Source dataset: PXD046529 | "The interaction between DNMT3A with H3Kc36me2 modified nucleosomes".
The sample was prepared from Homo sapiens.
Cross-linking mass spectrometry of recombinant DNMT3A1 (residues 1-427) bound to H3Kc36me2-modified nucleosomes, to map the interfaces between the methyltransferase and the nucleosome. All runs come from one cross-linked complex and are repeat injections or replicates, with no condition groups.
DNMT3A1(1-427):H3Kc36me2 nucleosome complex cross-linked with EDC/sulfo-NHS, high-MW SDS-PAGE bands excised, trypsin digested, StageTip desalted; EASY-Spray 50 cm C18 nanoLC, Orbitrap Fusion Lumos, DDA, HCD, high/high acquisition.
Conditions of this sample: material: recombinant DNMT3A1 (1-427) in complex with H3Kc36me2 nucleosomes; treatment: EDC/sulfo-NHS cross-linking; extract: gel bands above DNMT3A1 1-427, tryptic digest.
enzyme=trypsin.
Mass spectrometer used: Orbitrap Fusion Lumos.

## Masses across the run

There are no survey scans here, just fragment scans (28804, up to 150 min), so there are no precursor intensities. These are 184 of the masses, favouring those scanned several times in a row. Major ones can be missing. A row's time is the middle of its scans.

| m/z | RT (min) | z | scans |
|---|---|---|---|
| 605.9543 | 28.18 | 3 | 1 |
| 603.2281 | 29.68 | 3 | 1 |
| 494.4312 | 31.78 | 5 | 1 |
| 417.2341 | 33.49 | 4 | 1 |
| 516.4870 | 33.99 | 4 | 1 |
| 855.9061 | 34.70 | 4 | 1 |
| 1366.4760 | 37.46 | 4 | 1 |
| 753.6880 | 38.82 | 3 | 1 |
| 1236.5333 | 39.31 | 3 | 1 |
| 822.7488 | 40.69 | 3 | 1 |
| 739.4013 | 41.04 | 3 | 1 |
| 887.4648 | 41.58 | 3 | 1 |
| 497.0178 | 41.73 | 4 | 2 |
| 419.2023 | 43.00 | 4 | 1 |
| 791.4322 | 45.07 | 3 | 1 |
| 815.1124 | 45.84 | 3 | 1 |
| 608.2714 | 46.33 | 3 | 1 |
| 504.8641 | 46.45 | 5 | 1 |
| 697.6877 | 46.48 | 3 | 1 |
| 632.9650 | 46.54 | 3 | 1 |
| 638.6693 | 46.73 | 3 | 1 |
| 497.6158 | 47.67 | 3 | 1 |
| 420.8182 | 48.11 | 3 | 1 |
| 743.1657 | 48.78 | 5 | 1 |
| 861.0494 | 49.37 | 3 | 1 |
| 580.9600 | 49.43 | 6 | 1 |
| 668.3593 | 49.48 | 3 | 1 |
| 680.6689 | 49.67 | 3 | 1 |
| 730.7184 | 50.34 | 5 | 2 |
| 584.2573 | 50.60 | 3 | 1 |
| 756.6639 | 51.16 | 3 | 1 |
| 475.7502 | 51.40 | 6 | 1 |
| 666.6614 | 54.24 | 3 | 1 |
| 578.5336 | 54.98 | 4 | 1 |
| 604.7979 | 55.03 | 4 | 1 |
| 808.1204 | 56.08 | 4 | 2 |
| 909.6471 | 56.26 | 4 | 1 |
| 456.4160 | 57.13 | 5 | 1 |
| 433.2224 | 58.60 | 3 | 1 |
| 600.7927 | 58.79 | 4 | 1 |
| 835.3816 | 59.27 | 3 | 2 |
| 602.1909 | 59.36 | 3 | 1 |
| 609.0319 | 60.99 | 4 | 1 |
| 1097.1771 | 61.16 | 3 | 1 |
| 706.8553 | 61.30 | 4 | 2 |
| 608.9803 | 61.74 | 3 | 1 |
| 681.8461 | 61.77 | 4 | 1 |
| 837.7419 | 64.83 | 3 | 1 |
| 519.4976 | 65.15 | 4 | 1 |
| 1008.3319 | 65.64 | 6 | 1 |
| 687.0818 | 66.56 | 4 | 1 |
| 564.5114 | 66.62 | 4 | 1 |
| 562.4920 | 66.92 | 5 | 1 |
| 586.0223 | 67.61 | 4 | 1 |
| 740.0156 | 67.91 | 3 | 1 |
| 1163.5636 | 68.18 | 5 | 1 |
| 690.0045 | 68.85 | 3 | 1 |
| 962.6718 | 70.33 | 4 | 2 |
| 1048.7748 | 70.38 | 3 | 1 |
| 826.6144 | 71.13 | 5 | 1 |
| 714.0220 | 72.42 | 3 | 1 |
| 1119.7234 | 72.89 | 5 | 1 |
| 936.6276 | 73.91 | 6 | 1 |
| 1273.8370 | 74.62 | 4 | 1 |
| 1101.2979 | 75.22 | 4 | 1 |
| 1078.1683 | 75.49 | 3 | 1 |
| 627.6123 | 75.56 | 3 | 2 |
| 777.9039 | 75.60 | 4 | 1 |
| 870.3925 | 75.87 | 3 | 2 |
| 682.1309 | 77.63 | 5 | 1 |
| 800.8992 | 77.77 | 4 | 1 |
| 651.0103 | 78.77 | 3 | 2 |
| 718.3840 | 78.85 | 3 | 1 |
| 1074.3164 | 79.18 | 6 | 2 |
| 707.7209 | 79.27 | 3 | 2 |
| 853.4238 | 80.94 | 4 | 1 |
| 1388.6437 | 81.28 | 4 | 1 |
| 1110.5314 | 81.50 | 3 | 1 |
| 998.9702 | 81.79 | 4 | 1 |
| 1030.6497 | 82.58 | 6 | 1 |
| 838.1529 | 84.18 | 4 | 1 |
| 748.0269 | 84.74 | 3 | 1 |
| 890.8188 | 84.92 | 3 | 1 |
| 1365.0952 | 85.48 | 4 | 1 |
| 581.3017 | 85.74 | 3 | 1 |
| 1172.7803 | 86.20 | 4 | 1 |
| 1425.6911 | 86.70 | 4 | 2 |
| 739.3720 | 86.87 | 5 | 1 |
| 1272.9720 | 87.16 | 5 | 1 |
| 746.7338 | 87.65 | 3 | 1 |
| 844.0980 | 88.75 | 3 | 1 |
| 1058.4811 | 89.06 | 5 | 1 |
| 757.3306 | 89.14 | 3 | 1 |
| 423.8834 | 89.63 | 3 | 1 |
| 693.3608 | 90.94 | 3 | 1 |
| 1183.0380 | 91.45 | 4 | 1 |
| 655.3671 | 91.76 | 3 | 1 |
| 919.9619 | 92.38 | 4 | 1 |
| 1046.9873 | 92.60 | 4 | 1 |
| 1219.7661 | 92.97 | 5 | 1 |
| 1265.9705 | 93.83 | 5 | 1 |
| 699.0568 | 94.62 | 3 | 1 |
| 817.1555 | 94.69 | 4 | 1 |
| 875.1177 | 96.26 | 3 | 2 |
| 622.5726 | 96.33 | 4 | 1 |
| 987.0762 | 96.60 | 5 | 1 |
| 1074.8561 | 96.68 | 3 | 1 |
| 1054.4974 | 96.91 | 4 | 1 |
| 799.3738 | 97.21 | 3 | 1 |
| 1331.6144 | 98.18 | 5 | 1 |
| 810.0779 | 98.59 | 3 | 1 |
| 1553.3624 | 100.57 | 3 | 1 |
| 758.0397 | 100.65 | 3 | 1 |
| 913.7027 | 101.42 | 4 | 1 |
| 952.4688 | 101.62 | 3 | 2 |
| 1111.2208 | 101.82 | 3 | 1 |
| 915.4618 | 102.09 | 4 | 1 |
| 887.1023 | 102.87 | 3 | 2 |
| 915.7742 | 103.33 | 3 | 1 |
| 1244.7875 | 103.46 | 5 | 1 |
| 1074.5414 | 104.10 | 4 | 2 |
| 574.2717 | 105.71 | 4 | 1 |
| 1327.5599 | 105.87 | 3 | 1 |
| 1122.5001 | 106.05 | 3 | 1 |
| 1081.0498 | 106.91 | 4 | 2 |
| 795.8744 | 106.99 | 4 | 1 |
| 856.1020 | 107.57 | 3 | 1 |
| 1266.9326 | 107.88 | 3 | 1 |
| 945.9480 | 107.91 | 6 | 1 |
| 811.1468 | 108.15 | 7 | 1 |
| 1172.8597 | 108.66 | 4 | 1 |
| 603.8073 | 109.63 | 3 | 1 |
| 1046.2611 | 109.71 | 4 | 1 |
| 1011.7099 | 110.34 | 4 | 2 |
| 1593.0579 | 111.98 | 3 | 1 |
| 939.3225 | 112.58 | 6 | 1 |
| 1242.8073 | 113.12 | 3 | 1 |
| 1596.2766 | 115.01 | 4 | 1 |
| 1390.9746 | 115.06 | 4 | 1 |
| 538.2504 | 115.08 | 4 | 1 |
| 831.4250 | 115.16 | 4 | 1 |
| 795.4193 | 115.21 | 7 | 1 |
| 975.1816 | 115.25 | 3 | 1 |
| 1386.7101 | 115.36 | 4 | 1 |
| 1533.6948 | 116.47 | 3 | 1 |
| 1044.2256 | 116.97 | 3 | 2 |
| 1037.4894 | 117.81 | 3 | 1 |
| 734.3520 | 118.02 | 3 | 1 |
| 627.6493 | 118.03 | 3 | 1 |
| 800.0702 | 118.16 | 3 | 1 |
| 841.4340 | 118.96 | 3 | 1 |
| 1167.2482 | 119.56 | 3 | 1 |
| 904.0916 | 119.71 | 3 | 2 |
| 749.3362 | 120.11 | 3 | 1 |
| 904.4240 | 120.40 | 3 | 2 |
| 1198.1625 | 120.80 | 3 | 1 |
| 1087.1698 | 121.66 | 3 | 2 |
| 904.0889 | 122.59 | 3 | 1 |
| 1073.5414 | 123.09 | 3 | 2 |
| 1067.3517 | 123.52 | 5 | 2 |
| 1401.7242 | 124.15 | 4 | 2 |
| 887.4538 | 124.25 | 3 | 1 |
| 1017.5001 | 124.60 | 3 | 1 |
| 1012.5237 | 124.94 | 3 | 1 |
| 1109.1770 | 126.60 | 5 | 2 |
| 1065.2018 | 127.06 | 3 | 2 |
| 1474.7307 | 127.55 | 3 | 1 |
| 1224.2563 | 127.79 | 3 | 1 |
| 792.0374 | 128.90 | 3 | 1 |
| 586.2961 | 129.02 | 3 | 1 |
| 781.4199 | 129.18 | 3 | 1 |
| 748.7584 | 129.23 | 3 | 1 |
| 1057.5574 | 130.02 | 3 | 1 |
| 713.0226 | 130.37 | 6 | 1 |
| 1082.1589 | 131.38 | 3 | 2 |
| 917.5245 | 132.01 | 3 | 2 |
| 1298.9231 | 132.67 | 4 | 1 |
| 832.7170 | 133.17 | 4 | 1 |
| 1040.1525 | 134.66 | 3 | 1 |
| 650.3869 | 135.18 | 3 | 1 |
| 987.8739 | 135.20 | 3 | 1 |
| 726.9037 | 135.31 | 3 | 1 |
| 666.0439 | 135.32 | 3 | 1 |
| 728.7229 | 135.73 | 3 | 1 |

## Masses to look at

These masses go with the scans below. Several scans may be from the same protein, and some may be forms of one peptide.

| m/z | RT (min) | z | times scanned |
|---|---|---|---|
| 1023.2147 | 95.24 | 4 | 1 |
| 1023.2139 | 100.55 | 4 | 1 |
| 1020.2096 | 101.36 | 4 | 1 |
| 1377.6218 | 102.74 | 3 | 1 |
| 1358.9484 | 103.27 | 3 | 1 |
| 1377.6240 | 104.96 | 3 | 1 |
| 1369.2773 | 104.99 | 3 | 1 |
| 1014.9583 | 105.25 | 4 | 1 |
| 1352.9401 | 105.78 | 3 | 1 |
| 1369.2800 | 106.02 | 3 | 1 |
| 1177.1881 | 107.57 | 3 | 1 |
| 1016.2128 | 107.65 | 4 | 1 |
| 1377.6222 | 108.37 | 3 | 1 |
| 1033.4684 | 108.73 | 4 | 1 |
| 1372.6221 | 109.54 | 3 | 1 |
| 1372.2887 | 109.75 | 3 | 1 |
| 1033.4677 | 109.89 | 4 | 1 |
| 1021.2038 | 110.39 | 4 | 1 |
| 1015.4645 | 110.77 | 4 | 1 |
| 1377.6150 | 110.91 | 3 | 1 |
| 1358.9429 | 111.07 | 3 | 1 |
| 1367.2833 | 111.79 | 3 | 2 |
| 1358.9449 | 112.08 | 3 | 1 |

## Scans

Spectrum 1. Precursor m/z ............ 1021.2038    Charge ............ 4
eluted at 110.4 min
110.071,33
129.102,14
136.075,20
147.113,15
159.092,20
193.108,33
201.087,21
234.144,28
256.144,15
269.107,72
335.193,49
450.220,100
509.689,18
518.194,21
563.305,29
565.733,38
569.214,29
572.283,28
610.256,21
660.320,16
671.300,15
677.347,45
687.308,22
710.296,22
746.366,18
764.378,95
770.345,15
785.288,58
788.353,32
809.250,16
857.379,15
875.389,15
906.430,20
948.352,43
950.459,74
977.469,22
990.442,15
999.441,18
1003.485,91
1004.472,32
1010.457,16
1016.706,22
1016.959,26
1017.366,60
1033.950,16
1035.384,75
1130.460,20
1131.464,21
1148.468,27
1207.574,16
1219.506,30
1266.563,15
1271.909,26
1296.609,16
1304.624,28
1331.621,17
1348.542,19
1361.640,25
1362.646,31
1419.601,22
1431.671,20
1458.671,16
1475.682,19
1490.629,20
Peak assignments: 450.220 y4; 764.378 y7; 1003.485 y9-18; 1035.384 b9; 950.459 y8; 269.107 b2; 1017.366 b9-18; 785.288 b7; 335.193 y3; 677.347 y6; 948.352 b8; 565.733 b10-18^2+; 110.071 H immonium; 1004.472 y9-17; 1362.646 y12 isotope; 1219.506 b11; 563.305 y5; 569.214 b5; 234.144 y2; 1304.624 y11; 1148.468 b10; 1271.909 y35^3+; 1016.959 precursor-18^4+ isotope; 1361.640 y12; 1016.706 precursor-18^4+; 710.296 b13^2+; 1131.464 b21^2+; 610.256 b11^2+; 201.087 internal-AE; 518.194 b9^2+; 136.075 Y immonium; 1490.629 b14; 1130.460 b10-18; 1475.682 y13; 1348.542 b12; 746.366 y7-18; 1207.574 y10; 660.320 y6-17; 1458.671 y13-17; 147.113 y1; 129.102 y1-18
Possible sequences: {"HMNADTDYSIAEAAFNKGETAMTINGPWAWSNIDTSK with an aluminium ion in place of three protons (+23.958 Da); the site is not settled": "probable"}

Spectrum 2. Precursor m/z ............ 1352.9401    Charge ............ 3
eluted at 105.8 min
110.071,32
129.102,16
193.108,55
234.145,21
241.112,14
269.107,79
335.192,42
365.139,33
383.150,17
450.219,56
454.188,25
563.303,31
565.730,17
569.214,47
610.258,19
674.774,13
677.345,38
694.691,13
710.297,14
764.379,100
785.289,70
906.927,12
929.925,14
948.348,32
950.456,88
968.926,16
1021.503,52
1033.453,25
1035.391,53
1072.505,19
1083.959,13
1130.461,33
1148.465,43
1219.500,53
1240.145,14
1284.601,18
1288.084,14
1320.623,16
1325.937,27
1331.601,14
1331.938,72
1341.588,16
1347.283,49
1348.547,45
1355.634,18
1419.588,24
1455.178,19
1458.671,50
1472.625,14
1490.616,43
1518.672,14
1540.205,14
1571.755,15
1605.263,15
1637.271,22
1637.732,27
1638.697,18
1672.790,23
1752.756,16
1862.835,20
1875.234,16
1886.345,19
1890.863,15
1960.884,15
Relative to scan 1, the neutral mass is about 24.99 Da lighter. Shared peaks include scan 1's b14, y2, y3, y4, y5, y6, y7 and y8.
Peak assignments: 764.379 y7; 950.456 y8; 269.107 b2; 785.289 b7; 450.219 y4; 1035.391 b9; 1219.500 b11; 1021.503 y9; 1458.671 y13; 1347.283 precursor-17^3+; 569.214 b5; 1348.547 b12; 1490.616 b14; 1148.465 b10; 335.192 y3; 677.345 y6; 1130.461 b10-18; 365.139 b3-18; 110.071 H immonium; 948.348 b8; 563.303 y5; 1033.453 b19^2+; 454.188 b4; 1419.588 b13; 1672.790 y15; 234.145 y2; 1886.345 y35-17^2+; 610.258 b11^2+; 1455.178 y27^2+; 1638.697 b30-17^2+; 565.730 b10-18^2+; 383.150 b3; 968.926 b18^2+; 129.102 y1-18; 1571.755 y14; 1890.863 y17; 241.112 a2; 1331.601 precursor-64^3+; 1472.625 b14-18; 710.297 b13^2+; 1518.672 b28^2+; 674.774 b12^2+; 1083.959 b20^2+
Possible sequences: {"HMNADTDYSIAEAAFNKGETAM(ox)TIN(-nh3)GPWAWSNIDTSK": "likely"}

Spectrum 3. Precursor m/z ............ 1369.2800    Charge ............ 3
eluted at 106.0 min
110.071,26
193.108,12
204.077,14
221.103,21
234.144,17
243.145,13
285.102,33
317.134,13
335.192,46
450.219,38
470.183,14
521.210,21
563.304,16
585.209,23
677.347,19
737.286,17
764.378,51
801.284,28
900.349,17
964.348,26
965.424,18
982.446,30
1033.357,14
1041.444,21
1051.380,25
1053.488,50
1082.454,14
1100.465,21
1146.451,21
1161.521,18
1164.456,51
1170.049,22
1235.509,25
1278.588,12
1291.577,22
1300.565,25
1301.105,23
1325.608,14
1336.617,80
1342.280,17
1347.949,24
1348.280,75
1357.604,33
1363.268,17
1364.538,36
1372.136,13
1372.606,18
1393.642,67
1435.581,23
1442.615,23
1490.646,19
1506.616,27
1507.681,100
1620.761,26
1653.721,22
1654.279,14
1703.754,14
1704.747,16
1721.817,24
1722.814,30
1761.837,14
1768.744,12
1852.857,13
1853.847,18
Compared with scan 1, the neutral mass is about 24.03 Da heavier. The peaks in common include that scan's y2, y3, y4, y5, y6 and y7.
Peak assignments: 1507.681 y13; 1336.617 y11; 1348.280 precursor-64^3+ isotope; 1393.642 y12; 764.378 y7; 1164.456 b10; 1053.488 y9; 335.192 y3; 450.219 y4; 1364.538 b12; 285.102 b2; 1722.814 y15 isotope; 982.446 y8; 801.284 b7; 1506.616 b14; 110.071 H immonium; 1620.761 y14; 964.348 b8; 1235.509 b11; 1051.380 b9; 1347.949 precursor-64^3+; 1721.817 y15; 1442.615 b14-64; 1435.581 b13; 585.209 b5; 1170.049 y21^2+; 521.210 b5-64; 221.103 b2-64; 1041.444 b19^2+; 1100.465 b10-64; 1146.451 b10-18; 677.347 y6; 1490.646 y13-17; 1853.847 y16 isotope; 965.424 y8-17; 234.144 y2; 900.349 b8-64; 737.286 b7-64; 1363.268 precursor-18^3+; 563.304 y5; 1033.357 b9-18; 470.183 b4; 243.145 internal-NK; 1852.857 y16
Possible sequences: {"HM(ox)NADTDYSIAEAAFNKGETAMTINGPWAW(diox)SNIDTSK": "probable"}

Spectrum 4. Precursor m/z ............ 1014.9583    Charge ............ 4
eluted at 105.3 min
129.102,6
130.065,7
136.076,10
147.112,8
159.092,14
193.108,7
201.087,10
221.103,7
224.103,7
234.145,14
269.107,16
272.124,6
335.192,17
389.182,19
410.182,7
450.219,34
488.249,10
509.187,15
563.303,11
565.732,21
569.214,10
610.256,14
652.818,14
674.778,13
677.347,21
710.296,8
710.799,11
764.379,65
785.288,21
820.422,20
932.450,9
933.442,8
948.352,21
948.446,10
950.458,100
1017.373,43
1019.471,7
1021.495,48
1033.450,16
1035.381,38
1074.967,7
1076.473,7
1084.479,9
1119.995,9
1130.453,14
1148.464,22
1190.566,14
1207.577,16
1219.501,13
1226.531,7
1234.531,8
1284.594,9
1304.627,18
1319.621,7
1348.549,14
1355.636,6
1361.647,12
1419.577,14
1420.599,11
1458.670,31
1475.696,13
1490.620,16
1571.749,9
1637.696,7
Relative to scan 3, this peptide measures about 49.01 Da lighter. The peaks in common include scan 3's y2, y3, y4, y5, y6 and y7. Moved by the same mass: scan 3's y13 to 1458.670, y14 to 1571.749.
Peak assignments: 950.458 y8; 764.379 y7; 1021.495 y9; 1017.373 b9-18; 1035.381 b9; 450.219 y4; 1458.670 y13; 1148.464 b10; 785.288 b7; 948.352 b8; 565.732 b10-18^2+; 677.347 y6; 1304.627 y11; 335.192 y3; 1207.577 y10; 269.107 b2; 1490.620 b14; 1033.450 b19^2+; 509.187 b9-18^2+; 1130.453 b10-18; 652.818 y11^2+; 610.256 b11^2+; 234.145 y2; 1419.577 b13; 1348.549 b12; 674.778 b12^2+; 1219.501 b11; 1361.647 y12; 710.799 b13^2+ isotope; 563.303 y5; 569.214 b5; 136.076 Y immonium; 201.087 internal-AE; 932.450 y8-18; 1571.749 y14; 1234.531 b23-18^2+; 710.296 b13^2+; 147.112 y1; 1637.696 b15; 1319.621 y24^2+; 1074.967 b20-18^2+; 272.124 internal-AEA; 129.102 y1-18
Possible sequences: {"HMNADTDYSIAEAAFNKGETAM(ox)TIN(-nh3)GPWAWSNIDTSK": "likely"}

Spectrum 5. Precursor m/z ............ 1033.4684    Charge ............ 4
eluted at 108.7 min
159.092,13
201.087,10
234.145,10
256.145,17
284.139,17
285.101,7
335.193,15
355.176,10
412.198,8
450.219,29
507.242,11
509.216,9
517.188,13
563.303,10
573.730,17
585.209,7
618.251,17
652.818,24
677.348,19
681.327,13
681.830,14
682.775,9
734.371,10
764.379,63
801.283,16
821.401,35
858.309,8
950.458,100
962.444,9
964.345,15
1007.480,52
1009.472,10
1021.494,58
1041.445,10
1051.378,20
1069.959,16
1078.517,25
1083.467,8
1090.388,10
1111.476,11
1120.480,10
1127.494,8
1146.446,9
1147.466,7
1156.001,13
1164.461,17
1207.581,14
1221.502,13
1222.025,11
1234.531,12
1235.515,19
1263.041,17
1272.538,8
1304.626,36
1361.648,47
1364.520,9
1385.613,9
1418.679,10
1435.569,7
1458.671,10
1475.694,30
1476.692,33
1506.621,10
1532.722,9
Against scan 3, the neutral mass is about 25.03 Da heavier. Recurring here: that scan's b13, b14, y2, y3, y4, y5, y6 and y7. Shifted by that mass: scan 3's y11 to 1361.648 (y12 here).
Peak assignments: 950.458 y8; 764.379 y7; 1021.494 y9; 1361.648 y12; 1304.626 y11; 1476.692 y13 isotope; 1475.694 y13; 450.219 y4; 652.818 y11^2+; 1051.378 b9; 677.348 y6; 284.139 internal-PW; 1164.461 b10; 1263.041 b23-18^2+; 618.251 b11^2+; 573.730 b10-18^2+; 256.145 internal-PW-28; 801.283 b7; 1069.959 b19^2+; 335.193 y3; 964.345 b8; 1207.581 y10; 681.830 y12^2+ isotope; 681.327 y12^2+; 1156.001 b21^2+; 517.188 b9-18^2+; 1111.476 b20-18^2+; 563.303 y5; 1506.621 b14; 1458.671 y13-17; 355.176 internal-PWA; 201.087 internal-AE; 1120.480 b20^2+; 234.145 y2; 1146.446 b10-18; 682.775 b12^2+; 1385.613 b25^2+; 962.444 y35^4+; 412.198 internal-GPWA; 585.209 b5; 1435.569 b13; 285.101 b2
Possible sequences: {"HM(ox)NADTDYSIAEAAFNK(cam)GETAMTINGPWAWSNIDTSK": "possible", "HM(ox)NADTDYSIAEAAFNKGE(cam)TAMTINGPWAWSNIDTSK": "unlikely"}
Positional isomers that this scan does not fully resolve.

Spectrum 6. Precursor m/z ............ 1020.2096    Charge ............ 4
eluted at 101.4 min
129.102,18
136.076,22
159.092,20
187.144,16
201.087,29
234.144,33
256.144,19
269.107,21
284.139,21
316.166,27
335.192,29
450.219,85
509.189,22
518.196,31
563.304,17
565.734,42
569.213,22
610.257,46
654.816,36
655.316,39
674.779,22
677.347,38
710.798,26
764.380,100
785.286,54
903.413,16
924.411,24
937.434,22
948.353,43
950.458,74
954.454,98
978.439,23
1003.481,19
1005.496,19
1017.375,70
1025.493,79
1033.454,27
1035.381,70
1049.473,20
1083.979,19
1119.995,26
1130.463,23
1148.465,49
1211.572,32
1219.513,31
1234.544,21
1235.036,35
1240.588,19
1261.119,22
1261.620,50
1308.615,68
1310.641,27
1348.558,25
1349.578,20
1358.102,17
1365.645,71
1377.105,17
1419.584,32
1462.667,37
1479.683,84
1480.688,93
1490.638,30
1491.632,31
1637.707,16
Compared with scan 3, the neutral mass is about 28.01 Da lighter. Recurring here: that scan's y2, y3, y4, y5, y6 and y7. Moved by the same mass: that scan's y8 to 954.454, y9 to 1025.493, y11 to 1308.615, y12 to 1365.645, y13 to 1479.683.
Peak assignments: 764.380 y7; 954.454 y8; 1480.688 y13 isotope; 450.219 y4; 1479.683 y13; 1025.493 y9; 1365.645 y12; 1035.381 b9; 1017.375 b9-18; 1308.615 y11; 785.286 b7; 1148.465 b10; 610.257 b11^2+; 948.353 b8; 565.734 b10-18^2+; 655.316 y11^2+ isotope; 677.347 y6; 1462.667 y13-17; 654.816 y11^2+; 1235.036 b23-17^2+; 234.144 y2; 1419.584 b13; 1211.572 y10; 1219.513 b11; 1491.632 b14 isotope; 518.196 b9^2+; 1490.638 b14; 335.192 y3; 201.087 internal-AE; 1033.454 b19^2+; 1348.558 b12; 1130.463 b10-18; 674.779 b12^2+; 937.434 y8-17; 569.213 b5; 509.189 b9-18^2+; 136.076 Y immonium; 1234.544 b23-18^2+; 284.139 internal-PW; 269.107 b2; 159.092 y3-18^2+; 256.144 internal-PW-28; 1083.979 b20^2+; 129.102 y1-18; 563.304 y5; 1377.105 b26-17^2+; 1637.707 b15
Possible sequences: {"HMNADTDYSIAEAAFNKGETAM(ox)TINGPWAW(kyn)SNIDTSK": "probable"}

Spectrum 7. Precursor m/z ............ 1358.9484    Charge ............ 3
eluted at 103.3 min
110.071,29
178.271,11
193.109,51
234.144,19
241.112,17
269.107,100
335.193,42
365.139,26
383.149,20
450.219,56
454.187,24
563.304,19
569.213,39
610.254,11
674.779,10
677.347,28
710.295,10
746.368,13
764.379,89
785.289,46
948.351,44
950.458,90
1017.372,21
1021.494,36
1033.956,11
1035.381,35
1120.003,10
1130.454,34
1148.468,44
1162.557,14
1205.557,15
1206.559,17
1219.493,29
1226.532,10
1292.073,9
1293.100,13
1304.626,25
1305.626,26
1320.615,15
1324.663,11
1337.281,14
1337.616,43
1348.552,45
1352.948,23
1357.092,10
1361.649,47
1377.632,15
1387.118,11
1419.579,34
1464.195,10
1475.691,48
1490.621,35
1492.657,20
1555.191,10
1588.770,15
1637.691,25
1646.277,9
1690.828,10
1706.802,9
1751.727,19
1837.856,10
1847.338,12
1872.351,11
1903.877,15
Peak assignments: 269.107 b2; 950.458 y8; 764.379 y7; 450.219 y4; 1475.691 y13; 1361.649 y12; 785.289 b7; 1348.552 b12; 1148.468 b10; 948.351 b8; 1337.616 precursor-64^3+ isotope; 335.193 y3; 569.213 b5; 1021.494 y9; 1490.621 b14; 1035.381 b9; 1419.579 b13; 1130.454 b10-18; 110.071 H immonium; 1219.493 b11; 677.347 y6; 365.139 b3-18; 1305.626 y11 isotope; 1637.691 b15; 1304.626 y11; 454.187 b4; 1352.948 precursor-17^3+; 1017.372 b9-18; 383.149 b3; 234.144 y2; 563.304 y5; 1751.727 b16; 241.112 a2; 1588.770 y14; 1337.281 precursor-64^3+; 746.368 y7-18; 610.254 b11^2+; 710.295 b13^2+; 1357.092 b25^2+; 674.779 b12^2+
Possible sequences: {"HMNADTDYSIAEAAFNKGETAM(ox)TINGPWAWSNIDTSK with an M+1 precursor": "likely"}

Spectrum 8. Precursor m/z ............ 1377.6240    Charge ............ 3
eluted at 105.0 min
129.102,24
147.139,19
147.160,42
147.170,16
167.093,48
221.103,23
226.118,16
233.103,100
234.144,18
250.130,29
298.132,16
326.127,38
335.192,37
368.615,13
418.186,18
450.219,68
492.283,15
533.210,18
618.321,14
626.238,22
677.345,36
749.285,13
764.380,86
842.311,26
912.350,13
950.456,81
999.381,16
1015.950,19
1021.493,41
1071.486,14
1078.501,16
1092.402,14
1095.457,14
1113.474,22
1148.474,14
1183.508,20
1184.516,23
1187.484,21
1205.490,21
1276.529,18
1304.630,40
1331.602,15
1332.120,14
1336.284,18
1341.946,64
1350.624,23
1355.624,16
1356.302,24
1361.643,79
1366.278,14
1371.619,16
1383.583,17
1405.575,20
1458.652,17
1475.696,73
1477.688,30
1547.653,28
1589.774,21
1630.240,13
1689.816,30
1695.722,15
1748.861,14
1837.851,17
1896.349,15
Peak assignments: 764.380 y7; 950.456 y8; 1361.643 y12; 1475.696 y13; 450.219 y4; 167.093 a1; 1021.493 y9; 1304.630 y11; 326.127 b2; 335.192 y3; 677.345 y6; 1689.816 y15; 1547.653 b14; 842.311 b7; 129.102 y1-18; 626.238 b5; 1187.484 b10-18; 1205.490 b10; 1405.575 b12; 1276.529 b11; 234.144 y2; 1458.652 y13-17; 1837.851 y34-17^2+; 1371.619 precursor-18^3+; 298.132 a2; 1092.402 b9
Possible sequences: {"H(cam)MNADTDYSIAEAAFNKGETAM(ox)TINGPWAWSNIDTSK": "possible", "HM(cam)NADTDYSIAEAAFNKGETAM(ox)TINGPWAWSNIDTSK": "unlikely"}
Positional isomers that this scan does not fully resolve.

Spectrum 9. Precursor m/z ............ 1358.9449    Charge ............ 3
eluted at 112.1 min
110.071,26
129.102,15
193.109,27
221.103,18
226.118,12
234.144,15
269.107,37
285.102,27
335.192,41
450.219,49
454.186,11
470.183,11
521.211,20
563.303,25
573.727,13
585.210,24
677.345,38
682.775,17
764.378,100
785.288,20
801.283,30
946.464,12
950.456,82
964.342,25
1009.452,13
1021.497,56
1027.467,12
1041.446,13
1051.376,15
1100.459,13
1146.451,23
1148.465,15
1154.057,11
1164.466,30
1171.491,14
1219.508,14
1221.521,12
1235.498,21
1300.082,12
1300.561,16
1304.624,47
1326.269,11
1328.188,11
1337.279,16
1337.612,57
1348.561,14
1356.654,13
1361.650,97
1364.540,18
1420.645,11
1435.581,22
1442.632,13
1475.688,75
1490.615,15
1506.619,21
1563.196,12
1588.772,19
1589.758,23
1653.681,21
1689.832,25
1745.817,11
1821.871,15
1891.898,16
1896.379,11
Against scan 6, this peptide measures about 3.00 Da lighter. The peaks in common include that scan's y2, y3, y4, y5, y6 and y7.
Peak assignments: 764.378 y7; 1361.650 y12; 950.456 y8; 1475.688 y13; 1337.612 precursor-64^3+; 1021.497 y9; 450.219 y4; 1304.624 y11; 335.192 y3; 677.345 y6; 801.283 b7; 1164.466 b10; 285.102 b2; 110.071 H immonium; 1689.832 y15; 964.342 b8; 563.303 y5; 585.210 b5; 1146.451 b10-18; 1435.581 b13; 1235.498 b11; 1506.619 b14; 1653.681 b15; 521.211 b5-64; 1588.772 y14; 1364.540 b12; 221.103 b2-64; 682.775 b12^2+; 1891.898 y17; 1300.561 b24^2+; 129.102 y1-18; 234.144 y2; 1051.376 b9; 573.727 b10-18^2+; 1100.459 b10-64; 1563.196 b29^2+; 946.464 y17^2+; 1154.057 y21^2+; 1745.817 y32^2+; 470.183 b4
Possible sequences: {"HM(ox)NADTDYSIAEAAFN(deam)KGETAMTINGPWAWSNIDTSK": "possible", "HM(ox)NADTDYSIAEAAFNKGETAMTINGPWAWSNIDTSK with an M+1 precursor": "unlikely"}
Either deamidation, or the instrument picked a heavier isotope.

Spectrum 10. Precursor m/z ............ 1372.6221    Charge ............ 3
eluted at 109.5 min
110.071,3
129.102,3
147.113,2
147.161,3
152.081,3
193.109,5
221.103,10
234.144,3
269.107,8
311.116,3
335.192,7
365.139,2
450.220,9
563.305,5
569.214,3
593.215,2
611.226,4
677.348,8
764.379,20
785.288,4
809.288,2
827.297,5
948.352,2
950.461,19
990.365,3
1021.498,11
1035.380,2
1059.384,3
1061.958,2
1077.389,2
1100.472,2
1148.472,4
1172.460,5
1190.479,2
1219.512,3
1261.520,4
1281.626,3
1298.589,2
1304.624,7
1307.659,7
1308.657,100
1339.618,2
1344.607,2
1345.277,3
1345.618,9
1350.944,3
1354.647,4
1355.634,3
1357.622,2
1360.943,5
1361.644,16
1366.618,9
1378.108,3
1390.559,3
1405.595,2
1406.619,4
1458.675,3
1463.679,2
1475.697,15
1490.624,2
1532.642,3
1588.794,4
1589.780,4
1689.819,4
Peak assignments: 764.379 y7; 950.461 y8; 1361.644 y12; 1475.697 y13; 1021.498 y9; 450.220 y4; 1366.618 precursor-18^3+; 677.348 y6; 335.192 y3; 1304.624 y11; 1172.460 b10-18; 827.297 b7; 563.305 y5; 611.226 b5; 1354.647 y25-18^2+; 1406.619 b26^2+; 1588.794 y14; 1261.520 b11; 1689.819 y15; 311.116 b2; 990.365 b8; 234.144 y2; 110.071 H immonium; 1378.108 b25^2+; 152.081 a1; 1458.675 y13-17; 129.102 y1-18; 1390.559 b12; 1059.384 b9-18; 1532.642 b14; 809.288 b7-18; 1344.607 y12-17; 1190.479 b10; 1463.679 y27^2+; 1077.389 b9; 147.113 y1; 593.215 b5-18
Possible sequences: {"(ac)-HMNADTDYSIAEAAFNKGETAM(ox)TINGPWAWSNIDTSK": "unlikely"}

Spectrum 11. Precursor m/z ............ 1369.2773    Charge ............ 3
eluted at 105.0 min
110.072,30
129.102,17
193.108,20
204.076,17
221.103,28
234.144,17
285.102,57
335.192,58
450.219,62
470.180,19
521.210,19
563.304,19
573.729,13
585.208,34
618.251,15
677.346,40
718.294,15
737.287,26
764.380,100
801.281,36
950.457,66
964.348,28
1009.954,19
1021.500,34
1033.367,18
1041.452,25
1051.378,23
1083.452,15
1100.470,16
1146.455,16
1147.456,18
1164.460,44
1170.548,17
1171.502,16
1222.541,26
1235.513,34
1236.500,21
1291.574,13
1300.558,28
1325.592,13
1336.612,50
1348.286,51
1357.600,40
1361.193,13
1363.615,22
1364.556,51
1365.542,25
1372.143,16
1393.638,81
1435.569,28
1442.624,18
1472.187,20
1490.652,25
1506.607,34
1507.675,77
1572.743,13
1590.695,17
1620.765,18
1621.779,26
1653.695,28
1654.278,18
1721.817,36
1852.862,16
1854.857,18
The same precursor as scan 3. A modification may sit on another residue here, which would move the fragments between the two sites. Shared peaks include that scan's y6, y7, y11, y12, y13, y14, y15 and y16.
Peak assignments: 764.380 y7; 1393.638 y12; 1507.675 y13; 950.457 y8; 450.219 y4; 335.192 y3; 285.102 b2; 1364.556 b12; 1336.612 y11; 1164.460 b10; 677.346 y6; 801.281 b7; 1721.817 y15; 1235.513 b11; 1506.607 b14; 585.208 b5; 1021.500 y9; 110.072 H immonium; 964.348 b8; 221.103 b2-64; 1653.695 b15; 1435.569 b13; 737.287 b7-64; 1621.779 y14 isotope; 1222.541 y10-17; 1041.452 b19^2+; 1490.652 y13-17; 1051.378 b9; 1363.615 precursor-17^3+; 563.304 y5; 470.180 b4; 521.210 b5-64; 1620.765 y14; 1033.367 b9-18; 1442.624 b14-64; 1147.456 b10-18 isotope; 129.102 y1-18; 234.144 y2; 1852.862 y16; 1100.470 b10-64; 1146.455 b10-18; 1171.502 b11-64; 618.251 b11^2+; 1083.452 b20-17^2+; 718.294 b13^2+; 573.729 b10-18^2+; 1291.574 b24-17^2+
Possible sequences: {"HM(ox)NADTDYSIAEAAFNKGETAMTINGPW(diox)AWSNIDTSK": "probable"}

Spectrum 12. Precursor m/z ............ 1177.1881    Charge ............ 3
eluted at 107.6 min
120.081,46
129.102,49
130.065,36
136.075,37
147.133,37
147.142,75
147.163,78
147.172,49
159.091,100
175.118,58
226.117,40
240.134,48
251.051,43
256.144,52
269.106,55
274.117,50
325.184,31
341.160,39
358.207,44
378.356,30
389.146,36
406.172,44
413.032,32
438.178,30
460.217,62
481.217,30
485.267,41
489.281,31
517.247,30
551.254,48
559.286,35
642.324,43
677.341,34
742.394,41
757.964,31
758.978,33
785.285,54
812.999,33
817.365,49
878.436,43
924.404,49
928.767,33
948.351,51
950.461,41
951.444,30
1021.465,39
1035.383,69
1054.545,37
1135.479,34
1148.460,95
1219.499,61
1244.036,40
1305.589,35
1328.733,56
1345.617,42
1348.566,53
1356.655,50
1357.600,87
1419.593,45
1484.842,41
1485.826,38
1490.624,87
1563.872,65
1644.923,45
Against scan 6, this peptide measures about 548.27 Da lighter. Shared peaks include that scan's b7, b8, b9, b10, b11, b12, b13 and b14. Shifted by that mass: that scan's y12 to 817.365 (y7 here).
Peak assignments: 159.091 W immonium; 1148.460 b10; 1490.624 b14; 1035.383 b9; 1219.499 b11; 269.106 b2; 785.285 b7; 1348.566 b12; 948.351 b8; 817.365 y7; 120.081 F immonium; 1419.593 b13; 406.172 y3; 1345.617 y12-18; 341.160 internal-GPW; 136.075 Y immonium; 389.146 y3-17
Possible sequences: {"HMNADTDYSIAEAAFNKGETAM(ox)TINGPWAWSN": "probable"}

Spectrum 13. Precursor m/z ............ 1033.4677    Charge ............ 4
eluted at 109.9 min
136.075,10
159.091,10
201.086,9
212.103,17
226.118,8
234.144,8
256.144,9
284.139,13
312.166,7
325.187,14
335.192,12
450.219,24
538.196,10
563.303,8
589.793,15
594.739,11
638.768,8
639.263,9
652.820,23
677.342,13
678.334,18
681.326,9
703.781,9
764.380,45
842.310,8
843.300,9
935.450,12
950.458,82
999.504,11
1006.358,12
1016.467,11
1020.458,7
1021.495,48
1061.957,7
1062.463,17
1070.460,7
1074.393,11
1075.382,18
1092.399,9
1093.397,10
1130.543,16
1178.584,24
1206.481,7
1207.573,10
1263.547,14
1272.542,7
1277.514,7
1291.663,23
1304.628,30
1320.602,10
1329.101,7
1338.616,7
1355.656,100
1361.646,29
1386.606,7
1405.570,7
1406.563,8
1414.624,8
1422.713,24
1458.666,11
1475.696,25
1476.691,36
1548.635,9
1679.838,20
Peak assignments: 950.458 y8; 1021.495 y9; 764.380 y7; 1476.691 y13 isotope; 1304.628 y11; 1361.646 y12; 1475.696 y13; 450.219 y4; 652.820 y11^2+; 1075.382 b9-17; 1062.463 b19^2+ isotope; 677.342 y6; 284.139 internal-PW; 335.192 y3; 594.739 b10-17^2+; 1458.666 y13-17; 1074.393 b9-18; 136.075 Y immonium; 159.091 W immonium; 538.196 b9-17^2+; 1093.397 b9 isotope; 1207.573 y10; 1092.399 b9; 201.086 internal-AE; 256.144 internal-PW-28; 681.326 y12^2+; 1406.563 b12 isotope; 234.144 y2; 638.768 b11^2+; 563.303 y5; 842.310 b7; 1061.957 b19^2+; 1405.570 b12
Possible sequences: {"(cam)-HMNADTDYSIAEAAFNKGETAM(ox)TINGPWAWSNIDTSK": "unlikely", "H(cam)MNADTDYSIAEAAFNKGETAM(ox)TINGPWAWSNIDTSK": "unlikely", "HMNADTD(cam)YSIAEAAFNKGETAM(ox)TINGPWAWSNIDTSK": "unlikely"}
Positional isomers that this scan does not fully resolve.

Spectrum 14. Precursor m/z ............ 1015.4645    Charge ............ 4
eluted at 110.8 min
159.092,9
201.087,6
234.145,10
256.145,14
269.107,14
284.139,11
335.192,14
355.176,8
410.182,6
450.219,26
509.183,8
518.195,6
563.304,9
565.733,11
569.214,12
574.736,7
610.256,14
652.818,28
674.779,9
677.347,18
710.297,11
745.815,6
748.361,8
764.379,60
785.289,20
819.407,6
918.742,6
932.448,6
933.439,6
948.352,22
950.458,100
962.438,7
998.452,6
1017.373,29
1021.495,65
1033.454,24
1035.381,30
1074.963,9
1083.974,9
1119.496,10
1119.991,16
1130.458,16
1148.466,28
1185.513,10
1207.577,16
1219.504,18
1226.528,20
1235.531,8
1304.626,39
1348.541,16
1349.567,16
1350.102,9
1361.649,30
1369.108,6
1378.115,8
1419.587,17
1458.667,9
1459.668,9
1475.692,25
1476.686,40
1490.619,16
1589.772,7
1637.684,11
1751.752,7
Peak assignments: 950.458 y8; 1021.495 y9; 764.379 y7; 1476.686 y13 isotope; 1304.626 y11; 1361.649 y12; 1035.381 b9; 1017.373 b9-18; 1148.466 b10; 652.818 y11^2+; 450.219 y4; 1475.692 y13; 1033.454 b19^2+; 948.352 b8; 1226.528 b23-18^2+; 785.289 b7; 677.347 y6; 1219.504 b11; 1419.587 b13; 1130.458 b10-18; 1348.541 b12; 1119.991 b21^2+ isotope; 1207.577 y10; 1490.619 b14; 335.192 y3; 610.256 b11^2+; 269.107 b2; 256.145 internal-PW-28; 569.214 b5; 284.139 internal-PW; 565.733 b10-18^2+; 1637.684 b15; 710.297 b13^2+; 1119.496 b21^2+; 234.145 y2; 1459.668 y13-17 isotope; 1458.667 y13-17; 1074.963 b20-18^2+; 674.779 b12^2+; 563.304 y5; 1083.974 b20^2+; 355.176 internal-PWA; 1235.531 b23^2+; 574.736 b10^2+; 932.448 y8-18; 745.815 b14^2+; 918.742 b26^3+; 1369.108 b26-17^2+; 201.087 internal-AE; 518.195 b9^2+; 933.439 y8-17
Possible sequences: {"HMNADTDYSIAEAAFNKGETAMTINGPWAWSNIDTSK with an M+1 precursor": "likely", "HMNADTDYSIAEAAFNKGETAMTIN(deam)GPWAWSNIDTSK": "unlikely"}
Either deamidation, or the instrument picked a heavier isotope.

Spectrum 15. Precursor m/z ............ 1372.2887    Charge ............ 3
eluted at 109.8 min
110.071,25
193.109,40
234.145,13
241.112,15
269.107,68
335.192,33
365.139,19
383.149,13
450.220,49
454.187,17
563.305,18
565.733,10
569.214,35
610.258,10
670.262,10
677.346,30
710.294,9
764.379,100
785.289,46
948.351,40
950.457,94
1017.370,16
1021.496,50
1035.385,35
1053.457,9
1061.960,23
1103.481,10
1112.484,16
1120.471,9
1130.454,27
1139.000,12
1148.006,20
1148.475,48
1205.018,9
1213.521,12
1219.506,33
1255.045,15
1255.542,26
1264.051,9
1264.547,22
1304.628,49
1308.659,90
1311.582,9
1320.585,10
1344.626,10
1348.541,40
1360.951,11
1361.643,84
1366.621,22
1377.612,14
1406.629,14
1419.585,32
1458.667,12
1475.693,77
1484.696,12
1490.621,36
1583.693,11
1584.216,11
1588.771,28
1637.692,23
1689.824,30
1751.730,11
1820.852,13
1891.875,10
Compared with scan 1, the neutral mass is about 33.06 Da heavier. Recurring here: scan 1's y4, y5, y6, y7, y8, y11, y12 and y13. Shifted by that mass, divided by the ion's charge: scan 1's b21^2+ to 1148.006.
Peak assignments: 764.379 y7; 950.457 y8; 1361.643 y12; 1475.693 y13; 269.107 b2; 1021.496 y9; 1304.628 y11; 450.220 y4; 1148.475 b10; 785.289 b7; 1348.541 b12; 948.351 b8; 1490.621 b14; 569.214 b5; 1035.385 b9; 335.192 y3; 1219.506 b11; 1419.585 b13; 1689.824 y15; 677.346 y6; 1588.771 y14; 1130.454 b10-18; 1255.542 b23-17^2+; 110.071 H immonium; 1061.960 b19^2+; 1637.692 b15; 1264.547 b23^2+ isotope; 1366.621 precursor-17^3+; 1148.006 b21^2+; 365.139 b3-18; 563.305 y5; 454.187 b4; 1112.484 b20^2+; 1017.370 b9-18; 241.112 a2; 1255.045 b23-18^2+; 1377.612 b25^2+; 234.145 y2; 383.149 b3; 1820.852 y16; 1458.667 y13-17; 1213.521 b22^2+; 1139.000 b21-18^2+; 1751.730 b16; 670.262 b6; 565.733 b10-18^2+; 1320.585 b24^2+; 610.258 b11^2+; 1344.626 y12-17; 1103.481 b20-18^2+; 1311.582 b24-18^2+; 1120.471 a10; 1053.457 b19-17^2+; 1205.018 b22-17^2+; 1264.051 b23^2+; 710.294 b13^2+
Possible sequences: {"HMNADTDYSIAEAAFNK(cam)GETAMTINGPWAWSNIDTSK": "possible", "HMNADTDYSIAEAAFNKGE(cam)TAMTINGPWAWSNIDTSK": "unlikely"}
Positional isomers that this scan does not fully resolve.

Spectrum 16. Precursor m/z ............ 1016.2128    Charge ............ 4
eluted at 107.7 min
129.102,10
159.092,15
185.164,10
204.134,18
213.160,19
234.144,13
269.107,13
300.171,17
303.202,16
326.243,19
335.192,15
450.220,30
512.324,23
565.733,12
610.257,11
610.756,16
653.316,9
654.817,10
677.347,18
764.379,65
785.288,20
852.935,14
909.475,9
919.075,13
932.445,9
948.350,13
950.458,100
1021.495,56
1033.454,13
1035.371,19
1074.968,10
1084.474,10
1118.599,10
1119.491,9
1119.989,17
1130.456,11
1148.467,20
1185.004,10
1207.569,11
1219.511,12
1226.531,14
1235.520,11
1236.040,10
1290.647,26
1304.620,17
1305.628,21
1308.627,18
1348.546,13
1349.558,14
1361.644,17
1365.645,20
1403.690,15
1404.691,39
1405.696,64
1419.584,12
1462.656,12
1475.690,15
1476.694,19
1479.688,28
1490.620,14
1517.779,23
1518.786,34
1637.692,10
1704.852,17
Against scan 6, the neutral mass is about 15.99 Da lighter. The peaks in common include that scan's y3, y4, y6, y7, y11, y11^2+, y12 and y13.
Peak assignments: 950.458 y8; 764.379 y7; 1021.495 y9; 450.220 y4; 1479.688 y13; 1148.467 b10; 1365.645 y12; 785.288 b7; 1308.627 y11; 677.347 y6; 1119.989 b21^2+ isotope; 610.756 b11^2+ isotope; 335.192 y3; 1490.620 b14; 1226.531 b23-18^2+; 1349.558 b12 isotope; 269.107 b2; 234.144 y2; 1033.454 b19^2+; 1348.546 b12; 948.350 b8; 1462.656 y13-17; 565.733 b10-18^2+; 1419.584 b13; 1219.511 b11; 1130.456 b10-18; 610.257 b11^2+; 654.817 y11^2+; 129.102 y1-18; 1637.692 b15; 1185.004 b22^2+; 1074.968 b20-18^2+; 1119.491 b21^2+; 932.445 y8-18
Possible sequences: {"HMNADTDYSIAEAAFNKGETAMTINGPW(kyn)AWSNIDTSK": "likely"}

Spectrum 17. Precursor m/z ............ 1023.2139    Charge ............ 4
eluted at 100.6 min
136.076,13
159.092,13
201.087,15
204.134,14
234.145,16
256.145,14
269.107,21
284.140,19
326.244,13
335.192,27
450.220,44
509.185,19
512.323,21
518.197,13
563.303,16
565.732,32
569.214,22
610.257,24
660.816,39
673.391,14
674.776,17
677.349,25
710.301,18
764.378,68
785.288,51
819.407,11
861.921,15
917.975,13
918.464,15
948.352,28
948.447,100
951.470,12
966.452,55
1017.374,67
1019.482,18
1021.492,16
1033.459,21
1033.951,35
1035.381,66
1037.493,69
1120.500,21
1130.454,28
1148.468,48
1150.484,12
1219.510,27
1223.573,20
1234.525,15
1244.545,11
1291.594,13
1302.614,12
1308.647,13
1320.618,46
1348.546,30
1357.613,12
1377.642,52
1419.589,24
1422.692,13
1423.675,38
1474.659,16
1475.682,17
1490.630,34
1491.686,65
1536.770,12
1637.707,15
Relative to scan 6, this peptide measures about 12.02 Da heavier. Shared peaks include scan 6's b14, b19^2+, y2, y3, y4, y5, y6 and y7. Moved by the same mass, divided by the ion's charge: scan 6's y8 to 966.452, y9 to 1037.493, y10 to 1223.573, y11 to 1320.618, y11^2+ to 660.816.
Peak assignments: 948.447 y8-18; 1037.493 y9; 764.378 y7; 1017.374 b9-18; 1035.381 b9; 1491.686 y13; 966.452 y8; 1377.642 y12; 785.288 b7; 1148.468 b10; 1320.618 y11; 450.220 y4; 660.816 y11^2+; 1490.630 b14; 565.732 b10-18^2+; 1348.546 b12; 948.352 b8; 1130.454 b10-18; 1219.510 b11; 335.192 y3; 677.349 y6; 610.257 b11^2+; 1419.589 b13; 569.214 b5; 269.107 b2; 1033.459 b19^2+; 1223.573 y10; 509.185 b9-18^2+; 284.140 internal-PW; 710.301 b13^2+; 1019.482 y9-18; 674.776 b12^2+; 234.145 y2; 1474.659 y13-17; 563.303 y5; 1234.525 b23-18^2+; 201.087 internal-AE; 256.145 internal-PW-28; 518.197 b9^2+; 136.076 Y immonium; 1291.594 y23-18^2+; 159.092 y3-18^2+; 1302.614 y11-18
Possible sequences: {"HMNADTDYSIAEAAFNKGETAM(ox)TINGPWAW(ox)SNIDTSK": "probable"}

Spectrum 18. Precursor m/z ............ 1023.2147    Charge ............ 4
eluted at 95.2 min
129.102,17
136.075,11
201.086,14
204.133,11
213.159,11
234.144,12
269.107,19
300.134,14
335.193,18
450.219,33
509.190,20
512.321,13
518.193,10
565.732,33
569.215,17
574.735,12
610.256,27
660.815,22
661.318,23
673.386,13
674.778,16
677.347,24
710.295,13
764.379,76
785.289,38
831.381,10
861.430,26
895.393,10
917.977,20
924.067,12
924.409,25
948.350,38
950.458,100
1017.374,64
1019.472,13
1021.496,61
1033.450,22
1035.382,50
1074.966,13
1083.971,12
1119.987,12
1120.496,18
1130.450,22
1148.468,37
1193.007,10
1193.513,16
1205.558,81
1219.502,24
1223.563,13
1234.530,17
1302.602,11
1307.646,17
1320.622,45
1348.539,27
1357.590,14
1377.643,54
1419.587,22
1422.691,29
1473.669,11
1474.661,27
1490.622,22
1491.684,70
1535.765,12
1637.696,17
Same precursor as scan 17, but 5 min earlier. A modification may sit on another residue here, which would move the fragments between the two sites. Shared peaks include that scan's y4, y6, y7, y10, y11, y11^2+, y12 and y13.
Peak assignments: 950.458 y8; 1205.558 y10-18; 764.379 y7; 1491.684 y13; 1017.374 b9-18; 1021.496 y9; 1377.643 y12; 1035.382 b9; 1320.622 y11; 785.289 b7; 948.350 b8; 1148.468 b10; 450.219 y4; 565.732 b10-18^2+; 1348.539 b12; 1474.661 y13-17; 610.256 b11^2+; 924.409 b26^3+ isotope; 1219.502 b11; 677.347 y6; 661.318 y11^2+ isotope; 1033.450 b19^2+; 660.815 y11^2+; 1130.450 b10-18; 1490.622 b14; 1419.587 b13; 509.190 b9-18^2+; 269.107 b2; 335.193 y3; 129.102 y1-18; 1637.696 b15; 1234.530 b23-18^2+; 569.215 b5; 1193.513 b22^2+ isotope; 674.778 b12^2+; 300.134 internal-PW(ox); 201.086 internal-AE; 1223.563 y10; 1074.966 b20-18^2+; 710.295 b13^2+; 1083.971 b20^2+; 924.067 b26^3+; 234.144 y2; 574.735 b10^2+; 136.075 Y immonium; 1302.602 y11-18; 1473.669 y13-18; 518.193 b9^2+; 1193.007 b22^2+
Possible sequences: {"HMNADTDYSIAEAAFNKGETAM(ox)TINGPW(ox)AWSNIDTSK": "probable", "HMNADTDYSIAEAAFNKGETAM(ox)TINGP(ox)WAWSNIDTSK": "unlikely"}
Positional isomers that this scan does not fully resolve.

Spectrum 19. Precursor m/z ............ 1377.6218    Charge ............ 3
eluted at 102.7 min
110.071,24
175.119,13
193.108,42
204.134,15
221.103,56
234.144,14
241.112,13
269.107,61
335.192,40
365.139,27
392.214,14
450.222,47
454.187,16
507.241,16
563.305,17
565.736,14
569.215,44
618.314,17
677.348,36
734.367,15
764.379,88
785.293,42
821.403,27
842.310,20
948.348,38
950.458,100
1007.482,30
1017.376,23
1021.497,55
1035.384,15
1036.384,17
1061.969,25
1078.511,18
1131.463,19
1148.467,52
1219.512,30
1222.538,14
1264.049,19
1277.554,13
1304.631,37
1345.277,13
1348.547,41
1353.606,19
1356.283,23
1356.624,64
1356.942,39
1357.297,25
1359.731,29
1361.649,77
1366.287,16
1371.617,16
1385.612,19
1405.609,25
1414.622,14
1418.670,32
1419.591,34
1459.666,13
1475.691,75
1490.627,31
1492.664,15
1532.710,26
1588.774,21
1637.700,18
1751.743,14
Relative to scan 18, this peptide measures about 41.01 Da heavier. The peaks in common include that scan's b15, y2, y3, y4, y6, y7, y8 and y9. Moved by the same mass: scan 18's y11 to 1361.649 (y12 here).
Peak assignments: 950.458 y8; 764.379 y7; 1361.649 y12; 1475.691 y13; 1356.624 precursor-64^3+ isotope; 269.107 b2; 1021.497 y9; 1148.467 b10; 450.222 y4; 569.215 b5; 785.293 b7; 1348.547 b12; 335.192 y3; 948.348 b8; 1304.631 y11; 677.348 y6; 1419.591 b13; 1490.627 b14; 1219.512 b11; 365.139 b3-18; 1061.969 b19^2+; 1405.609 b26-17^2+; 110.071 H immonium; 1356.283 precursor-64^3+; 1017.376 b9-18; 1588.774 y14; 1385.612 b25^2+; 1637.700 b15; 563.305 y5; 1036.384 b9 isotope; 454.187 b4; 1371.617 precursor-18^3+; 1035.384 b9; 565.736 b10-18^2+; 234.144 y2; 1751.743 b16; 241.112 a2
Possible sequences: {"HMNADTDYSIAEAAFNK(cam)GETAM(ox)TINGPWAWSNIDTSK": "possible", "HMNADTDYSIAEAAFNKGE(cam)TAM(ox)TINGPWAWSNIDTSK": "unlikely"}
Positional isomers that this scan does not fully resolve.

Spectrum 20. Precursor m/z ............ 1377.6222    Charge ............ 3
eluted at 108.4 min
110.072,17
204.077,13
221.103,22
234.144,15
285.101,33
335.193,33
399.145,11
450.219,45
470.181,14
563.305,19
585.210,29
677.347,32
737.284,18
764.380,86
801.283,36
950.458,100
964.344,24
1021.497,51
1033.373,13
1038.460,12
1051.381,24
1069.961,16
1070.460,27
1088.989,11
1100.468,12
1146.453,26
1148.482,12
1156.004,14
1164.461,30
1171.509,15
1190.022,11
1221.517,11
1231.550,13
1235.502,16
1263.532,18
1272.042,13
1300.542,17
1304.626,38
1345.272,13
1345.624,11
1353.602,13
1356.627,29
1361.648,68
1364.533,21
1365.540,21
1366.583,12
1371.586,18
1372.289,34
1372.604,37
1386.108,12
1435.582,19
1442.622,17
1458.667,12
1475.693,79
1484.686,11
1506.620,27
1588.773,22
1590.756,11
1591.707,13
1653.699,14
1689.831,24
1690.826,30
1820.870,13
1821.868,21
Relative to scan 18, the neutral mass is about 41.02 Da heavier. Shared peaks include that scan's y2, y3, y4, y6, y7, y8 and y9. Moved by the same mass: that scan's y11 to 1361.648 (y12 here).
Peak assignments: 950.458 y8; 764.380 y7; 1475.693 y13; 1361.648 y12; 1021.497 y9; 450.219 y4; 1304.626 y11; 801.283 b7; 285.101 b2; 335.193 y3; 677.347 y6; 1164.461 b10; 1690.826 y15 isotope; 585.210 b5; 1070.460 b19^2+ isotope; 1506.620 b14; 1146.453 b10-18; 964.344 b8; 1051.381 b9; 1689.831 y15; 221.103 b2-64; 1588.773 y14; 1365.540 b12 isotope; 1821.868 y16 isotope; 1364.533 b12; 1435.582 b13; 563.305 y5; 1263.532 b23-17^2+; 737.284 b7-64; 1371.586 b13-64; 1300.542 b12-64; 1442.622 b14-64; 110.072 H immonium; 1069.961 b19^2+; 1235.502 b11; 234.144 y2; 1171.509 b11-64; 1156.004 b21^2+; 470.181 b4; 1653.699 b15; 1033.373 b9-18; 1272.042 b23^2+; 1820.870 y16; 1100.468 b10-64; 1458.667 y13-17; 1221.517 b22^2+; 399.145 b3
Possible sequences: {"HM(ox)NADTDYSIAEAAFNK(cam)GETAMTINGPWAWSNIDTSK": "possible", "HM(ox)NADTDYSIAEAAFNKGE(cam)TAMTINGPWAWSNIDTSK": "unlikely"}
Positional isomers that this scan does not fully resolve.

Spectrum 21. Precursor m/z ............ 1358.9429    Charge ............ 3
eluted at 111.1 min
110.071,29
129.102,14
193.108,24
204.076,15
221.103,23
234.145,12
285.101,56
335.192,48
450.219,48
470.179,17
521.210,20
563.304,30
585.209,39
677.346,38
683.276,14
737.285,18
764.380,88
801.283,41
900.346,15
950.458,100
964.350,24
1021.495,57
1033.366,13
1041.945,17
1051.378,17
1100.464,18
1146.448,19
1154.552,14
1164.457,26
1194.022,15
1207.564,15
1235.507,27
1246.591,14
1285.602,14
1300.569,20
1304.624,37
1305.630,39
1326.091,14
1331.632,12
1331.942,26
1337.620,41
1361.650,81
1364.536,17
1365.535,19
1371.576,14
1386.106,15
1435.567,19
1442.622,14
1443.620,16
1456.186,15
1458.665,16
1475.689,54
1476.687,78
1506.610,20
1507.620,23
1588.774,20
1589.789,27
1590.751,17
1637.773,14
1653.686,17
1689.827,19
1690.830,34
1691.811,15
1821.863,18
Peak assignments: 950.458 y8; 764.380 y7; 1361.650 y12; 1476.687 y13 isotope; 1021.495 y9; 285.101 b2; 1475.689 y13; 335.192 y3; 450.219 y4; 801.283 b7; 1305.630 y11 isotope; 585.209 b5; 677.346 y6; 1304.624 y11; 1690.830 y15 isotope; 563.304 y5; 110.071 H immonium; 1589.789 y14 isotope; 1235.507 b11; 1164.457 b10; 964.350 b8; 221.103 b2-64; 1507.620 b14 isotope; 1506.610 b14; 521.210 b5-64; 1588.774 y14; 1300.569 b24^2+; 1435.567 b13; 1365.535 b12 isotope; 1146.448 b10-18; 1689.827 y15; 1100.464 b10-64; 737.285 b7-64; 470.179 b4; 1051.378 b9; 1364.536 b12; 1041.945 b19^2+; 1653.686 b15; 1458.665 y13-17; 1443.620 b14-64 isotope; 1207.564 y10; 1386.106 b26^2+; 1456.186 y27^2+; 900.346 b8-64; 1442.622 b14-64; 1637.773 y30^2+; 1371.576 b13-64; 129.102 y1-18; 1033.366 b9-18; 234.145 y2
Possible sequences: {"HM(ox)NADTDYSIAEAAFN(deam)KGETAMTINGPWAWSNIDTSK": "possible"}

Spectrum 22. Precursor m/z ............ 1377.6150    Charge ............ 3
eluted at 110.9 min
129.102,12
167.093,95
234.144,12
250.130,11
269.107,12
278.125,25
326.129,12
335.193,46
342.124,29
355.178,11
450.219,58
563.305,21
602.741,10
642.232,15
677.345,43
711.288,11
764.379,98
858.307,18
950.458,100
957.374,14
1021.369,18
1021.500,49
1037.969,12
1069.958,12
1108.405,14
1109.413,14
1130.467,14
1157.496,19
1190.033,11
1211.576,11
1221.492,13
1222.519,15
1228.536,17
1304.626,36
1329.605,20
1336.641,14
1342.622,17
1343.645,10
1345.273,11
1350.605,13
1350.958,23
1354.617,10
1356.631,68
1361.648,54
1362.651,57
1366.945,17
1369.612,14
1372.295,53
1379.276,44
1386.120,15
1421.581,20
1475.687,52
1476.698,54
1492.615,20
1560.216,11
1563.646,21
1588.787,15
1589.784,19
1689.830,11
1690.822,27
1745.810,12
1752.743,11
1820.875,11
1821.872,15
Against scan 18, the neutral mass is about 40.99 Da heavier. The peaks in common include that scan's y2, y3, y4, y6, y7, y8 and y9.
Peak assignments: 950.458 y8; 764.379 y7; 167.093 a1; 450.219 y4; 1362.651 y12 isotope; 1476.698 y13 isotope; 1361.648 y12; 1475.687 y13; 1021.500 y9; 335.193 y3; 677.345 y6; 1304.626 y11; 342.124 b2; 278.125 b2-64; 563.305 y5; 1563.646 b14; 1421.581 b12; 1492.615 b13; 1157.496 b10-64; 1589.784 y14 isotope; 1021.369 b8; 858.307 b7; 642.232 b5; 1588.787 y14; 1821.872 y16 isotope; 957.374 b8-64; 1109.413 b9 isotope; 1108.405 b9; 1221.492 b10; 1069.958 b19^2+; 129.102 y1-18; 234.144 y2; 355.178 internal-PWA; 711.288 b12^2+; 1820.875 y16; 1689.830 y15; 602.741 b10-17^2+; 1343.645 y12-18
Possible sequences: {"H(cam)M(ox)NADTDYSIAEAAFNKGETAMTINGPWAWSNIDTSK": "likely"}

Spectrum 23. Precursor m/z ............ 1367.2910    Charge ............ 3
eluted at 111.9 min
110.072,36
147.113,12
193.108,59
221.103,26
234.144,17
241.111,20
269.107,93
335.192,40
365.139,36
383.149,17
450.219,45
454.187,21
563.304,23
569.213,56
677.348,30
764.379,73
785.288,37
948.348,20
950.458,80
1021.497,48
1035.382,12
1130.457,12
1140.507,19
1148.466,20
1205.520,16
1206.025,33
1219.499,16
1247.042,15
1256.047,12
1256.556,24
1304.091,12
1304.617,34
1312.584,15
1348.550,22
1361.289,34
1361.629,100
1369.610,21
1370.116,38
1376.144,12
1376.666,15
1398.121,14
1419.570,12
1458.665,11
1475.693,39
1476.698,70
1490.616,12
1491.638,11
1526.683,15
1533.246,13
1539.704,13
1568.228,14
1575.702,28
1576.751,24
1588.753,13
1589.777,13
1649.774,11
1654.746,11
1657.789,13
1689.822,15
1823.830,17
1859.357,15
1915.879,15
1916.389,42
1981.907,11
Peak assignments: nothing assigned
Possible sequences: not identified

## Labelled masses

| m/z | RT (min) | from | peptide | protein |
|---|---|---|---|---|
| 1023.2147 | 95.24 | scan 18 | HMNADTDYSIAEAAFNKGETAM(ox)TINGPW(ox)AWSNIDTSK (site uncertain) | malE |
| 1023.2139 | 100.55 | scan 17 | HMNADTDYSIAEAAFNKGETAM(ox)TINGPWAW(ox)SNIDTSK | malE |
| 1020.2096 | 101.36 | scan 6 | HMNADTDYSIAEAAFNKGETAM(ox)TINGPWAW(kyn)SNIDTSK | malE |
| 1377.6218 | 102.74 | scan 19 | HMNADTDYSIAEAAFNK(cam)GETAM(ox)TINGPWAWSNIDTSK (uncertain) | malE, if the peptide is right |
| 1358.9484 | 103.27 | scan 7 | HMNADTDYSIAEAAFNKGETAM(ox)TINGPWAWSNIDTSK with an M+1 precursor (uncertain) | malE, if the peptide is right |
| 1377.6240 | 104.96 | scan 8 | H(cam)MNADTDYSIAEAAFNKGETAM(ox)TINGPWAWSNIDTSK (only a guess) | malE, if the peptide is right |
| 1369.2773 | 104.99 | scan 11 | HM(ox)NADTDYSIAEAAFNKGETAMTINGPW(diox)AWSNIDTSK | malE |
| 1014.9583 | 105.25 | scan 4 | HMNADTDYSIAEAAFNKGETAM(ox)TIN(-nh3)GPWAWSNIDTSK (uncertain) | malE, if the peptide is right |
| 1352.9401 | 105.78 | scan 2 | HMNADTDYSIAEAAFNKGETAM(ox)TIN(-nh3)GPWAWSNIDTSK (uncertain) | malE, if the peptide is right |
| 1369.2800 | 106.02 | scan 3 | HM(ox)NADTDYSIAEAAFNKGETAMTINGPWAW(diox)SNIDTSK | malE |
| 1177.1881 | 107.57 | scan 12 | HMNADTDYSIAEAAFNKGETAM(ox)TINGPWAWSN | malE |
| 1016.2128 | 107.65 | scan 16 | HMNADTDYSIAEAAFNKGETAMTINGPW(kyn)AWSNIDTSK (uncertain) | malE, if the peptide is right |
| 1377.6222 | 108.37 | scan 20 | HM(ox)NADTDYSIAEAAFNK(cam)GETAMTINGPWAWSNIDTSK (uncertain) | malE, if the peptide is right |
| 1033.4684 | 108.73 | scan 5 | HM(ox)NADTDYSIAEAAFNK(cam)GETAMTINGPWAWSNIDTSK (uncertain) | malE, if the peptide is right |
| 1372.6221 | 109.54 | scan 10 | (ac)-HMNADTDYSIAEAAFNKGETAM(ox)TINGPWAWSNIDTSK (only a guess) | malE, if the peptide is right |
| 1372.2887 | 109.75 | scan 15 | HMNADTDYSIAEAAFNK(cam)GETAMTINGPWAWSNIDTSK (uncertain) | malE, if the peptide is right |
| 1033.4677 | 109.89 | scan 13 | (cam)-HMNADTDYSIAEAAFNKGETAM(ox)TINGPWAWSNIDTSK (only a guess) | malE, if the peptide is right |
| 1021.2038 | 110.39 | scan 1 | HMNADTDYSIAEAAFNKGETAMTINGPWAWSNIDTSK plus an aluminium ion in place of three protons (+23.958 Da), site not determined | malE |
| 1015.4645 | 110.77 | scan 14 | HMNADTDYSIAEAAFNKGETAMTINGPWAWSNIDTSK with an M+1 precursor (uncertain) | malE |
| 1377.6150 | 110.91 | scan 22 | H(cam)M(ox)NADTDYSIAEAAFNKGETAMTINGPWAWSNIDTSK (uncertain) | malE, if the peptide is right |
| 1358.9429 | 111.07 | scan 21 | HM(ox)NADTDYSIAEAAFN(deam)KGETAMTINGPWAWSNIDTSK (only a guess) | malE, if the peptide is right |
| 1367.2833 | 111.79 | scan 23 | no label | - |
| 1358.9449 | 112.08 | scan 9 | HM(ox)NADTDYSIAEAAFN(deam)KGETAMTINGPWAWSNIDTSK (uncertain) | malE |

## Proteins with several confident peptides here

- Scans 1, 3, 6, 9, 11, 12, 14, 17 and 18: 2 peptides of Maltose/maltodextrin-binding periplasmic protein (malE, P0AEX9, Escherichia coli). These scans cover residues 229-265 of its 396 residues. Scans 2, 4, 5, 7, 8, 10, 13, 15, 16, 19, 20, 21 and 22 may belong here too.